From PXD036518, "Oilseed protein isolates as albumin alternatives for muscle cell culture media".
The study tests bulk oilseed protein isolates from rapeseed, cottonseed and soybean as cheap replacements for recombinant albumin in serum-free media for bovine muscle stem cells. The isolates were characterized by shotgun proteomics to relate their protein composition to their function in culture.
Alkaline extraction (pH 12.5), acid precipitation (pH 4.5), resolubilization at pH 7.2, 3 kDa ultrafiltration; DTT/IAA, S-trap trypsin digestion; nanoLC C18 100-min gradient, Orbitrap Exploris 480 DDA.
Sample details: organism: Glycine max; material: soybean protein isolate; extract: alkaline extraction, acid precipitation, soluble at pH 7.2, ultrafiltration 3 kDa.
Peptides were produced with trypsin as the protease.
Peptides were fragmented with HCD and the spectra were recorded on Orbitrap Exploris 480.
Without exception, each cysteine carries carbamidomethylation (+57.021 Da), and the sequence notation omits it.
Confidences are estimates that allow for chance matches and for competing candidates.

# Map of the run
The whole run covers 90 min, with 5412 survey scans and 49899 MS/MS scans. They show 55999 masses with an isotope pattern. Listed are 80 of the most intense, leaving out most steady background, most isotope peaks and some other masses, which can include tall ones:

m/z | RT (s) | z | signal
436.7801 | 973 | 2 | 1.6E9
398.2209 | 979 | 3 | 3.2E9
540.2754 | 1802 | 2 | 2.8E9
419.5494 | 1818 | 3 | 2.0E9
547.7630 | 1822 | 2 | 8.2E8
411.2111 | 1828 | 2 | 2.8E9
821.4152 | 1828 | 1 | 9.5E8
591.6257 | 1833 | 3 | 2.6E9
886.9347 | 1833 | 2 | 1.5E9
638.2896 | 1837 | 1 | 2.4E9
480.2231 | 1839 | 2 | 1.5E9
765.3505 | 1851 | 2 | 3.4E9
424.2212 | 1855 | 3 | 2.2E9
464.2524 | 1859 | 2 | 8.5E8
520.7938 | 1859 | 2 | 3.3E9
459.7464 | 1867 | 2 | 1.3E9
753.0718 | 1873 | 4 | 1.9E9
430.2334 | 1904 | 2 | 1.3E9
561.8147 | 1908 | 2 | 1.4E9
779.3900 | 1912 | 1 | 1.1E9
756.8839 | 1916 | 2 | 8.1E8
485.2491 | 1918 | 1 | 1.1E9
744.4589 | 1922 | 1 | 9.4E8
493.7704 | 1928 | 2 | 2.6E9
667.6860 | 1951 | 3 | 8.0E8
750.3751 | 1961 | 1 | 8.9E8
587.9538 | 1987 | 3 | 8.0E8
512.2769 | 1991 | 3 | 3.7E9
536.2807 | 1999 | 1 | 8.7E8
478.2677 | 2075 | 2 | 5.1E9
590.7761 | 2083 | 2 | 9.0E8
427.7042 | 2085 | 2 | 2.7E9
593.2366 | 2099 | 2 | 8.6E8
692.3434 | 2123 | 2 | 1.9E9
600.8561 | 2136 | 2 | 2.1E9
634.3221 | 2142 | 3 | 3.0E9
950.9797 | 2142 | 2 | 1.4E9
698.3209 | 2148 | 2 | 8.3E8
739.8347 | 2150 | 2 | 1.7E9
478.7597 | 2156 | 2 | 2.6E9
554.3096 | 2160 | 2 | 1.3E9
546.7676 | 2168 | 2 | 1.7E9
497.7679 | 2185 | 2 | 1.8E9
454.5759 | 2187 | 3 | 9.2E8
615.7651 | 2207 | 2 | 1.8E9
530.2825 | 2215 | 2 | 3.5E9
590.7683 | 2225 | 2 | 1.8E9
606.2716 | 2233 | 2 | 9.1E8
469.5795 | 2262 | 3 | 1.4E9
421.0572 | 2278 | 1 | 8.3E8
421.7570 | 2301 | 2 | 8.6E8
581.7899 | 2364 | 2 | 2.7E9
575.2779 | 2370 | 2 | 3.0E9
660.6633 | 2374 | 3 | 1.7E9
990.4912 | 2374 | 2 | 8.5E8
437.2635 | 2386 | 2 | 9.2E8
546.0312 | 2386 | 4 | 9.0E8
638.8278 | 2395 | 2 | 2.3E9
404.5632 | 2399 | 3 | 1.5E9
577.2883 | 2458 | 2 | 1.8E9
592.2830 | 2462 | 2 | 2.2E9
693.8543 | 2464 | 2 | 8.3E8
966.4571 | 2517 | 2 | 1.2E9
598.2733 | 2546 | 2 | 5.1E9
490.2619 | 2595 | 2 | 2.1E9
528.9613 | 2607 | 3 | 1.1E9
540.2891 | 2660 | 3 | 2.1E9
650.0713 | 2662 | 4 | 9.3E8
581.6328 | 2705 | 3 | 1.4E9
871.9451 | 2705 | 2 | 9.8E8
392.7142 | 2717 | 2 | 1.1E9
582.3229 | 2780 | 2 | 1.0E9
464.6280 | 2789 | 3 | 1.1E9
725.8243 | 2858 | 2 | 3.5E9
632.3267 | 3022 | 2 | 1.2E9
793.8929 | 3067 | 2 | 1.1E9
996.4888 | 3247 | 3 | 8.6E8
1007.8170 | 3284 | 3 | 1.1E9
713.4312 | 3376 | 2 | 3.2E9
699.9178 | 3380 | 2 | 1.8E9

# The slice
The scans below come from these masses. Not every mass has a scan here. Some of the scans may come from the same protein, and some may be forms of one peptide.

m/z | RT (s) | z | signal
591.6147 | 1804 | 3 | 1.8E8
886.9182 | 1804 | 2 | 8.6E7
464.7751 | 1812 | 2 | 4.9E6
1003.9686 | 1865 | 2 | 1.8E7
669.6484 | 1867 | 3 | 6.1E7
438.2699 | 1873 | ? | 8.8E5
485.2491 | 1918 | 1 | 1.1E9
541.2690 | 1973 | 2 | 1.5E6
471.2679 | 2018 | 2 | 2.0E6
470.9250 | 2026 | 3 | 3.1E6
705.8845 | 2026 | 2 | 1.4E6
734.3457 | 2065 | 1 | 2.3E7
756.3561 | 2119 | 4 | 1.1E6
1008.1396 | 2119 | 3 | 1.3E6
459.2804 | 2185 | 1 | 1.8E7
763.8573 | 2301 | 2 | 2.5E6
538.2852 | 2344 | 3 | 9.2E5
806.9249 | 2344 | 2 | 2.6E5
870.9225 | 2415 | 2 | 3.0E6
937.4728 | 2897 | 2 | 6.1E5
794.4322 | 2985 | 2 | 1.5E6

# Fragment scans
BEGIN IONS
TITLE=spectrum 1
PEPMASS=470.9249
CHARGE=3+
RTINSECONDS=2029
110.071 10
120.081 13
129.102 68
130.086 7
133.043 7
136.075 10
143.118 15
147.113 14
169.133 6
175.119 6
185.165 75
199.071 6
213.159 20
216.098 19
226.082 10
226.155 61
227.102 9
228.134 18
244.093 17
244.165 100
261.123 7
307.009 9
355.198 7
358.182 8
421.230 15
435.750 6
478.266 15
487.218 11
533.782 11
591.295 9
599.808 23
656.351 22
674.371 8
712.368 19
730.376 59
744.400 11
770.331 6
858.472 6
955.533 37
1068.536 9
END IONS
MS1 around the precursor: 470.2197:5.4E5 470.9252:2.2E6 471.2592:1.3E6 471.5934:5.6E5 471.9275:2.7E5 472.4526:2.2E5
Labelled peaks: 129.10: y1-H2O; 130.09: y1-NH3; 136.08: Imm-Y; 147.11: y1; 185.17: a2; 213.16: b2; 216.10: internal NE-CO; 226.08: internal NE-H2O; 226.16: y2-H2O; 227.10: internal EP; 228.13: internal LN; 244.09: internal NE; 244.17: y2; 261.12: internal PY; 355.20: y3-H2O; 421.23: y7-NH3(2+); 478.27: y8(2+); 487.22: internal PYPE; 533.78: y9-H2O(2+); 591.30: y10-NH3(2+); 599.81: y10(2+); 656.35: y11(2+); 712.37: y6-H2O; 730.38: y6; 858.47: y7; 955.53: y8
Proposed sequence: VLNEPKPYPEPK
ID confidence: firm
Other candidates: -

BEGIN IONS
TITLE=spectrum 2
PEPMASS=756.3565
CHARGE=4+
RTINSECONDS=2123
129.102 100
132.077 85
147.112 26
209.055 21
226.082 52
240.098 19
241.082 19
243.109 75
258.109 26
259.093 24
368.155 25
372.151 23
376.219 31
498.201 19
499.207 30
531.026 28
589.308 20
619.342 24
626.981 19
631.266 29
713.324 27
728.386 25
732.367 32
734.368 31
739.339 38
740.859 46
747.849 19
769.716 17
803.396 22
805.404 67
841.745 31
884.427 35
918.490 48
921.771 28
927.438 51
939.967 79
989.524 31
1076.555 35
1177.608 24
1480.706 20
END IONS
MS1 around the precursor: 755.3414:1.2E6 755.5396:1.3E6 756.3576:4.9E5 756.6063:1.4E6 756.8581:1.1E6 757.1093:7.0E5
Labelled peaks: 129.10: y1-H2O; 147.11: y1; 226.08: b2-NH3; 240.10: internal QE-H2O; 241.08: internal EE-H2O; 243.11: b2; 258.11: internal QE; 259.09: internal EE; 372.15: b3; 376.22: y4; 589.31: y12(2+); 619.34: y6; 626.98: y19(3+); 734.37: y7; 740.86: y15(2+); 769.72: y23(3+); 803.40: y24(3+); 805.40: y8; 884.43: y26(3+); 918.49: y9; 927.44: y27(3+); 939.97: y19(2+); 989.52: y10; 1076.56: y11; 1177.61: y12; 1480.71: y15
Proposed sequence: NQEENTGNEKPSTISSETSALADKDASAK
ID confidence: firm
Other candidates: -

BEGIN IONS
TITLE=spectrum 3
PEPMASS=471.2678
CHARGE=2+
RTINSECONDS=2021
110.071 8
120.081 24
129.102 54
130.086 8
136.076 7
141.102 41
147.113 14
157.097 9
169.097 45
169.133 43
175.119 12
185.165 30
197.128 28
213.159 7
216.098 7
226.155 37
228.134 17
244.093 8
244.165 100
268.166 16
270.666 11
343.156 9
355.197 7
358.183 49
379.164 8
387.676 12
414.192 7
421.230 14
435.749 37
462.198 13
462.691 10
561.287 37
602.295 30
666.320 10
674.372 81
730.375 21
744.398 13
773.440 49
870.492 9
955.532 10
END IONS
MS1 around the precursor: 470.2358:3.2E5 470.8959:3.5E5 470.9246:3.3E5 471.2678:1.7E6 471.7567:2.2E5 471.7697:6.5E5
Labelled peaks: 129.10: y1-H2O; 130.09: y1-NH3; 141.10: a2; 147.11: y1; 169.10: b2; 169.13: internal PV-CO; 185.17: internal VL-CO; 197.13: internal PV; 213.16: internal VL; 226.16: y2-H2O; 244.17: y2; 268.17: b3; 355.20: y3-H2O; 435.75: y8(2+); 561.29: y5; 674.37: y6; 773.44: y7; 870.49: y8
Proposed sequence: APVLSTEPK
ID confidence: firm
Other candidates: -

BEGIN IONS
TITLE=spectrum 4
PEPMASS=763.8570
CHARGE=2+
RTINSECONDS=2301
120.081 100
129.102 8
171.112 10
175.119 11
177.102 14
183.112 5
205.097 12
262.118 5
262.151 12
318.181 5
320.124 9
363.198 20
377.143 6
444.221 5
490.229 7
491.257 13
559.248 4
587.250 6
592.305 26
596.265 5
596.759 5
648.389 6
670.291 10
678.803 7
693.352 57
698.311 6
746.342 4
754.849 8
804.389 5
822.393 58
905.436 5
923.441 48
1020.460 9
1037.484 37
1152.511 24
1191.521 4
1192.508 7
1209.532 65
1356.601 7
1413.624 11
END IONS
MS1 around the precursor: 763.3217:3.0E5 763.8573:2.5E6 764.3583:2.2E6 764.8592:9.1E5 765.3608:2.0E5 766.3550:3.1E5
Labelled peaks: 120.08: Imm-F; 171.11: b2; 175.12: y1; 177.10: internal GF-CO; 205.10: internal GF; 262.12: internal GFG; 262.15: y2; 318.18: b3; 320.12: internal FGD; 363.20: y3; 377.14: internal GFGD; 490.23: b5; 491.26: y4; 587.25: b6-NH3; 592.31: y5; 596.27: y11-H2O(2+); 596.76: y11-NH3(2+); 670.29: y12-NH3(2+); 678.80: y12(2+); 693.35: y6; 698.31: y13-H2O(2+); 754.85: parent-H2O(2+); 804.39: y7-H2O; 822.39: y7; 905.44: y8-H2O; 923.44: y8; 1020.46: y9-NH3; 1037.48: y9; 1152.51: y10; 1191.52: y11-H2O; 1192.51: y11-NH3; 1209.53: y11; 1356.60: y12; 1413.62: y13
Proposed sequence: LGFGDNTETTQTSR
ID confidence: firm
Other candidates: -

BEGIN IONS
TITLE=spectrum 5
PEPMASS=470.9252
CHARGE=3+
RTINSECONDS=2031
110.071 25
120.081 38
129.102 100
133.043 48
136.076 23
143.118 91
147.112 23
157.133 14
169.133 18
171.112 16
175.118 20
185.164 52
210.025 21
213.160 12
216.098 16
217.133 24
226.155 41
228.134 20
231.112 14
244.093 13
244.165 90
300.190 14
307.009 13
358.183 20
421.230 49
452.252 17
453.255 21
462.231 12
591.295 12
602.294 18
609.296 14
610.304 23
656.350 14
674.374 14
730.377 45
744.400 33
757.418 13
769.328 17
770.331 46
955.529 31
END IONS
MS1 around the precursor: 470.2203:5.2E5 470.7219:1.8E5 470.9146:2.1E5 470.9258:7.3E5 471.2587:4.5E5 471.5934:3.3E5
The same precursor as scan 1 and at about the same time. Recurring here: that scan's b2, y1, y2, y6, y8 and y11(2+).
Labelled peaks: 129.10: y1-H2O; 136.08: Imm-Y; 147.11: y1; 185.16: a2; 213.16: b2; 226.16: y2-H2O; 244.17: y2; 421.23: y7-NH3(2+); 452.25: y4-H2O; 591.30: y10-NH3(2+); 656.35: y11(2+); 730.38: y6; 955.53: y8
Proposed sequence: VLNEPKPYPEPK
ID confidence: firm
Other candidates: -

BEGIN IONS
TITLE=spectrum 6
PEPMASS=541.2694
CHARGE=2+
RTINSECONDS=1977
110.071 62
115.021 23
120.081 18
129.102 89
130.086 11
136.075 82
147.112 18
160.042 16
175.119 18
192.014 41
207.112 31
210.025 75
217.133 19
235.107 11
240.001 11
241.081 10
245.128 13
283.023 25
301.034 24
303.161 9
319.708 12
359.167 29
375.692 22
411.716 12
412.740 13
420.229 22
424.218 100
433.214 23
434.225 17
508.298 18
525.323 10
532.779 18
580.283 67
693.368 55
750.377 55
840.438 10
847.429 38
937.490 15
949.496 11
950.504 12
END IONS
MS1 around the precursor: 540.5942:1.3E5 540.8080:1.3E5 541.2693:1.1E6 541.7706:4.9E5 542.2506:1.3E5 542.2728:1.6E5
Labelled peaks: 129.10: y1-H2O; 130.09: y1-NH3; 136.08: Imm-Y; 147.11: y1; 207.11: a2; 235.11: b2; 375.69: y6(2+); 424.22: y7(2+); 750.38: y6; 847.43: y7
Proposed sequence: YAPPNYQTK
ID confidence: tentative
Other candidates: -

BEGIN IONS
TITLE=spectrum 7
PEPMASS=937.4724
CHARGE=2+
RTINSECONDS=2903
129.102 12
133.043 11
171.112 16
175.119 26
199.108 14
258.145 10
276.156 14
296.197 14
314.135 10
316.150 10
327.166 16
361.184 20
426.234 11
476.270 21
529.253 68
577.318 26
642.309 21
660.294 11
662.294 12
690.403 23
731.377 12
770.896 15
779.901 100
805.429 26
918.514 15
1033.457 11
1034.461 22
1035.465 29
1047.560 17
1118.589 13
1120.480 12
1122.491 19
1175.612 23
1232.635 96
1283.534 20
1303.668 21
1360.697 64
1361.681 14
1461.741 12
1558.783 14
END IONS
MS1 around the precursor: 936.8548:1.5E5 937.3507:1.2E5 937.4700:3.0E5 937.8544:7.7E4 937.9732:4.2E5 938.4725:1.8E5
Labelled peaks: 129.10: y1-H2O; 171.11: internal PT-CO; 199.11: internal PT; 258.15: y2-H2O; 276.16: y2; 314.14: internal TDP; 316.15: b3; 327.17: internal PTGA; 476.27: y4; 577.32: y5; 642.31: b7; 690.40: y6; 731.38: y15(2+); 770.90: y16-H2O(2+); 779.90: y16(2+); 805.43: y7; 918.51: y8; 1047.56: y9; 1118.59: y10; 1175.61: y11; 1232.64: y12; 1303.67: y13; 1360.70: y14; 1461.74: y15; 1558.78: y16
Proposed sequence: VTDPTGAGGAEIDITTVEK
ID confidence: firm
Other candidates: -

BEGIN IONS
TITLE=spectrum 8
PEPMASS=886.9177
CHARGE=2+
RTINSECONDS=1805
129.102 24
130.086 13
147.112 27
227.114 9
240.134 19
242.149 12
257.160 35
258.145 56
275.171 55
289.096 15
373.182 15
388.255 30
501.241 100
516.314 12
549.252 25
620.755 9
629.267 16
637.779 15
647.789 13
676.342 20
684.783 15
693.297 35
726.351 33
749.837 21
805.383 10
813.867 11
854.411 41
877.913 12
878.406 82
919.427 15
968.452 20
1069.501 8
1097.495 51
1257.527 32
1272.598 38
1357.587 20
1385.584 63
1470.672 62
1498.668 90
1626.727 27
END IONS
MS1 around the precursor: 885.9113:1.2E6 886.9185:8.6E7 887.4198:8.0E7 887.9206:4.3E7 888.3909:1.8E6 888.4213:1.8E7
Labelled peaks: 129.10: y1-H2O; 130.09: y1-NH3; 147.11: y1; 227.11: b2-NH3; 242.15: internal QI; 257.16: y2-H2O; 258.15: y2-NH3; 275.17: y2; 289.10: internal CQ; 373.18: b3; 388.26: y3; 501.24: b4; 516.31: y4; 549.25: b9(2+); 620.76: b10-NH3(2+); 629.27: b10(2+); 676.34: y5; 684.78: b11-NH3(2+); 693.30: b11(2+); 726.35: b6; 749.84: b12(2+); 805.38: y6; 813.87: b13(2+); 854.41: b7; 877.91: parent-H2O(2+); 878.41: parent-NH3(2+); 919.43: y7; 968.45: b8; 1069.50: a9; 1097.50: b9; 1257.53: b10; 1272.60: y10; 1357.59: a11; 1385.58: b11; 1470.67: a12; 1498.67: b12; 1626.73: b13
Proposed sequence: SREQPQQNECQIQK
ID confidence: firm
Other candidates: -

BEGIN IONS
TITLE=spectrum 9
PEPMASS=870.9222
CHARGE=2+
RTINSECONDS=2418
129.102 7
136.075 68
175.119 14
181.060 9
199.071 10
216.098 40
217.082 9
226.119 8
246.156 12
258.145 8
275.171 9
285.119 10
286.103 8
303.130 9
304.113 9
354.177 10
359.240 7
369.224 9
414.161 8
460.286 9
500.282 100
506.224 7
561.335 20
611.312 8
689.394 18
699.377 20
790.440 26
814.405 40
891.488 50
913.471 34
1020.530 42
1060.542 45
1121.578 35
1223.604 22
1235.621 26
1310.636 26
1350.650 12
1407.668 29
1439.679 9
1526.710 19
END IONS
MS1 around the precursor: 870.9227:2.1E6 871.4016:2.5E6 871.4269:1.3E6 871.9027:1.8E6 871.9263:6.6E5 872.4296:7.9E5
Labelled peaks: 136.08: Imm-Y; 175.12: y1; 246.16: y2; 359.24: y3; 460.29: y4; 506.22: b5; 561.34: y5; 689.39: y6; 790.44: y7; 891.49: y8; 1020.53: y9; 1121.58: y10; 1235.62: y11; 1350.65: y12; 1407.67: y13
Proposed sequence: LGYGDNTETTQTTLAR
ID confidence: firm
Other candidates: -
Further peaks fit a co-eluting peptide: SQSESYFVDAQPQQK [z=2] - 216.10: b2; 275.17: y2; 303.13: b3; 500.28: y4; 699.38: y6; 814.41: y7; 913.47: y8; 1060.54: y9; 1223.60: y10; 1310.64: y11; 1439.68: y12; 1526.71: y13

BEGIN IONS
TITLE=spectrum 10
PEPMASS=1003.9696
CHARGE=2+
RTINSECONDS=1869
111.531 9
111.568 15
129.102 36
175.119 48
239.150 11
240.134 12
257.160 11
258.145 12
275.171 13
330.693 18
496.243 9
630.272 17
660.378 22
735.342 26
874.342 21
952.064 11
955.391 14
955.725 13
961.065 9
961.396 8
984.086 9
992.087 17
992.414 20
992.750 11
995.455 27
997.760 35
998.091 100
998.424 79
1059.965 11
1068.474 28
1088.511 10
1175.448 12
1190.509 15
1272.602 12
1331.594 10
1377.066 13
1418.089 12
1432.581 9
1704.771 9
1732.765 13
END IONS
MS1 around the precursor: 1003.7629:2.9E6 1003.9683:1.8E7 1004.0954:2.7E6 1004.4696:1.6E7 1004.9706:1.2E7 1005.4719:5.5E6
Compared with scan 8, this peptide measures about 234.10 Da heavier. Shared peaks include that scan's y2 and y10. Moved by the same mass: scan 8's b4 to 735.34 (b6 here), b7 to 1088.51 (b9 here), b9 to 1331.59 (b11 here), b12 to 1732.77 (b14 here).
Labelled peaks: 129.10: y1-H2O; 257.16: y2-H2O; 258.15: y2-NH3; 275.17: y2; 735.34: b6; 995.46: parent-NH3(2+); 1088.51: b9; 1272.60: y10; 1331.59: b11; 1704.77: a14; 1732.77: b14
Proposed sequence: FSSREQPQQNECQIQK
ID confidence: good
Other candidates: -

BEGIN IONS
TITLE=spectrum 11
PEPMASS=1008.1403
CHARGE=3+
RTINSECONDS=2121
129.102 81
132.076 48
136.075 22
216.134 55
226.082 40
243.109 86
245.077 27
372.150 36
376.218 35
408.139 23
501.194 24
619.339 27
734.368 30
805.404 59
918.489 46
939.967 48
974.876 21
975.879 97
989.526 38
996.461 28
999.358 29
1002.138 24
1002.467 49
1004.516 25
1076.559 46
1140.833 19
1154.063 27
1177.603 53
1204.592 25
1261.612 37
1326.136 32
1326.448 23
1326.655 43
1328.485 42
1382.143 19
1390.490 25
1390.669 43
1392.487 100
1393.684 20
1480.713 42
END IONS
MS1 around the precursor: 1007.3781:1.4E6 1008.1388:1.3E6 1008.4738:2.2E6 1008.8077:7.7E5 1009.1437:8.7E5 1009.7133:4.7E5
The same neutral mass as scan 2, in a different charge state and at about the same time. Shared peaks include scan 2's y7, y8, y9, y10, y11, y12, y15 and y19(2+).
Labelled peaks: 129.10: y1-H2O; 226.08: b2-NH3; 243.11: b2; 372.15: b3; 376.22: y4; 501.19: b4; 619.34: y6; 734.37: y7; 805.40: y8; 918.49: y9; 939.97: y19(2+); 989.53: y10; 999.36: b9-NH3; 1002.14: parent-H2O(3+); 1002.47: parent-NH3(3+); 1076.56: y11; 1154.06: y23(2+); 1177.60: y12; 1204.59: y24(2+); 1261.61: y25(2+); 1326.14: y26(2+); 1382.14: y27-NH3(2+); 1393.68: y14; 1480.71: y15
Proposed sequence: NQEENTGNEKPSTISSETSALADKDASAK
ID confidence: firm
Other candidates: -

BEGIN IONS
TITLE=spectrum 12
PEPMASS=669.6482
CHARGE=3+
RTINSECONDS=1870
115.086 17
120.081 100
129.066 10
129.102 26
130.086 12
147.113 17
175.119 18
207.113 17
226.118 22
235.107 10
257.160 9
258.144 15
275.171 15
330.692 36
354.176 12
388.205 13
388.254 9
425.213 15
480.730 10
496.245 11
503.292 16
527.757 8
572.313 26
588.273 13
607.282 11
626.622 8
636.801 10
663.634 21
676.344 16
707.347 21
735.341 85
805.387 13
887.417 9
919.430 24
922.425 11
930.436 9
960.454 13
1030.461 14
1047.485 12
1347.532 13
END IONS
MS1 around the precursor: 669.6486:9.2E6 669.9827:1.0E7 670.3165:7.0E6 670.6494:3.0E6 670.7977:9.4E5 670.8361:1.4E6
Against scan 8, the neutral mass is about 234.10 Da heavier. Shared peaks include that scan's y1, y2, y3, y5, y6 and y7. Shifted by that mass: scan 8's b3 to 607.28 (b5 here), b4 to 735.34 (b6 here), b6 to 960.45 (b8 here).
Labelled peaks: 120.08: Imm-F; 129.10: y1-H2O; 130.09: y1-NH3; 147.11: y1; 207.11: a2; 226.12: internal QP; 235.11: b2; 257.16: y2-H2O; 258.14: y2-NH3; 275.17: y2; 354.18: internal QPQ; 388.25: y3; 480.73: b8(2+); 588.27: y9(2+); 607.28: b5; 636.80: y10(2+); 676.34: y5; 707.35: a6; 735.34: b6; 805.39: y6; 919.43: y7; 930.44: y15(2+); 960.45: b8; 1030.46: y8-NH3; 1047.49: y8
Proposed sequence: FSSREQPQQNECQIQK
ID confidence: firm
Other candidates: -

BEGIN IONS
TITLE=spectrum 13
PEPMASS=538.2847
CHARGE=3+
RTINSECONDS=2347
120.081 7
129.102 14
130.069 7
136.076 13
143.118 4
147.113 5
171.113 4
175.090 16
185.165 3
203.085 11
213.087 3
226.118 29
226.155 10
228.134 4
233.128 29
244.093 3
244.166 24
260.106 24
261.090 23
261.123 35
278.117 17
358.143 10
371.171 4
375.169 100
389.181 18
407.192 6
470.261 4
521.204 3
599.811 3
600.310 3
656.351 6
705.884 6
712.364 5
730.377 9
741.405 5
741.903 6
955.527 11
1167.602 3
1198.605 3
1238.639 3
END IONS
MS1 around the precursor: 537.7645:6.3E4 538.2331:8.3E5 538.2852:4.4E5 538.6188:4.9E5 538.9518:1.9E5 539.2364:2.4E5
Against scan 5, this peptide measures about 202.08 Da heavier. Shared peaks include scan 5's y1, y2, y6, y8 and y11(2+).
Labelled peaks: 129.10: y1-H2O; 136.08: Imm-Y; 147.11: y1; 175.09: a2; 203.09: b2; 226.16: y2-H2O; 244.17: y2; 470.26: y4; 599.81: y10(2+); 600.31: y10(2+) M+1; 656.35: y11(2+); 705.88: y12(2+); 712.36: y6-H2O; 730.38: y6; 741.41: y13(2+); 741.90: y13(2+) M+1; 955.53: y8; 1198.61: y10
Proposed sequence: MAVLNEPKPYPEPK
ID confidence: firm
Other candidates: -

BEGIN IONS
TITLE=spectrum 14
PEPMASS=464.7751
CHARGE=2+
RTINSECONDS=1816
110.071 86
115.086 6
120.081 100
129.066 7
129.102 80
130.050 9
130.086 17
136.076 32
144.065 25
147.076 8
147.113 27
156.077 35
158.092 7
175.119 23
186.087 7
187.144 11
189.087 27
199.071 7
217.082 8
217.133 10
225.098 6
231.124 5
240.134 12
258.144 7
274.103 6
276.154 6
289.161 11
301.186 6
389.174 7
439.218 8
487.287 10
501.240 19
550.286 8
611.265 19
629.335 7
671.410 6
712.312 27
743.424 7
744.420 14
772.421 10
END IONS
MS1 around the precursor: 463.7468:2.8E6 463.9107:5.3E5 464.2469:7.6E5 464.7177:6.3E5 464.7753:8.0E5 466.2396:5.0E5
Labelled peaks: 129.10: y1-H2O; 130.09: y1-NH3; 147.11: y1; 240.13: b2-H2O; 258.14: b2; 487.29: y5; 671.41: y7
Proposed sequence: EKLAPVSGK
ID confidence: tentative
Other candidates: EKPAKVEK - speculative; EKKEIPGK - speculative
More than one peptide fits the precursor and some of the fragments.

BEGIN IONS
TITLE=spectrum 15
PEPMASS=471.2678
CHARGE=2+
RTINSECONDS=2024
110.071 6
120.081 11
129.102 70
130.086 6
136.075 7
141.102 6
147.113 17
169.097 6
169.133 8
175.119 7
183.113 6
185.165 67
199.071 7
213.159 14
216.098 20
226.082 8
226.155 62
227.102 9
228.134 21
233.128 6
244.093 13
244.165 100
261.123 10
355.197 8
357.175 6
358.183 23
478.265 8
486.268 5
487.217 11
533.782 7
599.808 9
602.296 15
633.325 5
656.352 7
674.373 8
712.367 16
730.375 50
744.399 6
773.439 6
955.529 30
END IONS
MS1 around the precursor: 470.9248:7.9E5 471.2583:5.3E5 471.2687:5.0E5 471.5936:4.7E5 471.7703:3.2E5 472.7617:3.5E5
Same precursor as scan 3 and at about the same time. The peaks in common include that scan's b2, y1, y2, y6 and y7.
Labelled peaks: 129.10: y1-H2O; 130.09: y1-NH3; 141.10: a2; 147.11: y1; 169.10: b2; 226.16: y2-H2O; 244.17: y2; 355.20: y3-H2O; 674.37: y6; 773.44: y7
Proposed sequence: APVLSTEPK
ID confidence: firm
Other candidates: -

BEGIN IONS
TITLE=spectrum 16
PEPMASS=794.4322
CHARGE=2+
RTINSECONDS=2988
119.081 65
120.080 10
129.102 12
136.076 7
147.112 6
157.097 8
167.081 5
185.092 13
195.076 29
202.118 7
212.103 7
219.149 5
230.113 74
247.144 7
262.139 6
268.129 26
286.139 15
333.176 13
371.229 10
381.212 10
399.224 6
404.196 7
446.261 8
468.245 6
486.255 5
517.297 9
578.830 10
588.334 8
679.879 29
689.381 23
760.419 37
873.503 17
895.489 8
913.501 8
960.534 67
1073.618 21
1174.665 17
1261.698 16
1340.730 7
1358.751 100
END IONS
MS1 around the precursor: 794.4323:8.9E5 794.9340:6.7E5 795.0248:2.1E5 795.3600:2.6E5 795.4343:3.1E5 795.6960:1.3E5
Labelled peaks: 129.10: y1-H2O; 147.11: y1; 157.10: internal PS-CO; 167.08: internal PS-H2O; 185.09: internal PS; 202.12: a2; 212.10: b2-H2O; 230.11: b2; 262.14: y2; 268.13: internal PST-H2O; 286.14: internal PST; 333.18: y3; 399.22: internal PSTI; 446.26: y4; 486.26: internal PSTIS; 517.30: y5; 578.83: y12-H2O(2+); 588.33: y6; 679.88: y14(2+); 689.38: y7; 760.42: y8; 873.50: y9; 960.53: y10; 1073.62: y11; 1174.67: y12; 1261.70: y13; 1340.73: y14-H2O; 1358.75: y14
Proposed sequence: TQPSTISLATAAIADK
ID confidence: firm
Other candidates: -

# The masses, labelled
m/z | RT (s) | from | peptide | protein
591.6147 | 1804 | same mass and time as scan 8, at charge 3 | SREQPQQNECQIQK | GY1
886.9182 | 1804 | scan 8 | SREQPQQNECQIQK | GY1
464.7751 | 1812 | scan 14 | EKLAPVSGK (uncertain) | PM39, if the peptide is right
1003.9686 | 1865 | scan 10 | FSSREQPQQNECQIQK | GY1
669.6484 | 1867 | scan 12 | FSSREQPQQNECQIQK | GY1
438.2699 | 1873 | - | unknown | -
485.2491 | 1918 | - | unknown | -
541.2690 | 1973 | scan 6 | YAPPNYQTK (uncertain) | PM39, if the peptide is right
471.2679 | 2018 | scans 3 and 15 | APVLSTEPK | PM39
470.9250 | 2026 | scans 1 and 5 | VLNEPKPYPEPK | PM39
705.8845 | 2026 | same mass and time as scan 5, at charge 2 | VLNEPKPYPEPK | PM39
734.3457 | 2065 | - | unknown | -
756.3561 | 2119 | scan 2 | NQEENTGNEKPSTISSETSALADKDASAK | PM39
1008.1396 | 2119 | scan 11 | NQEENTGNEKPSTISSETSALADKDASAK | PM39
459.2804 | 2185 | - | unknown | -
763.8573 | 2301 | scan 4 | LGFGDNTETTQTSR | PM39
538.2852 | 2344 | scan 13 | MAVLNEPKPYPEPK | PM39
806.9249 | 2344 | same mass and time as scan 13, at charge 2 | MAVLNEPKPYPEPK | PM39
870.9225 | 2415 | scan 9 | LGYGDNTETTQTTLAR | PM39
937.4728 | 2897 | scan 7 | VTDPTGAGGAEIDITTVEK | PM39
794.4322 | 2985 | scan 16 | TQPSTISLATAAIADK | PM39

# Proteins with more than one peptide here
- Scans 1, 2, 3, 4, 5, 7, 9, 11, 13, 15 and 16: 8 peptides of Low-temperature-induced 65 kDa protein (PM39, K7LDT9). These scans cover residues 205-223, 228-241, 386-394, 583-596, 600-615 and 675-719 of its 950 residues. Scans 6 and 14 may belong here too.
- Scans 8, 10 and 12: 2 peptides of Glycinin G1 (GY1, P04776). These scans cover residues 20-35 of its 495 residues.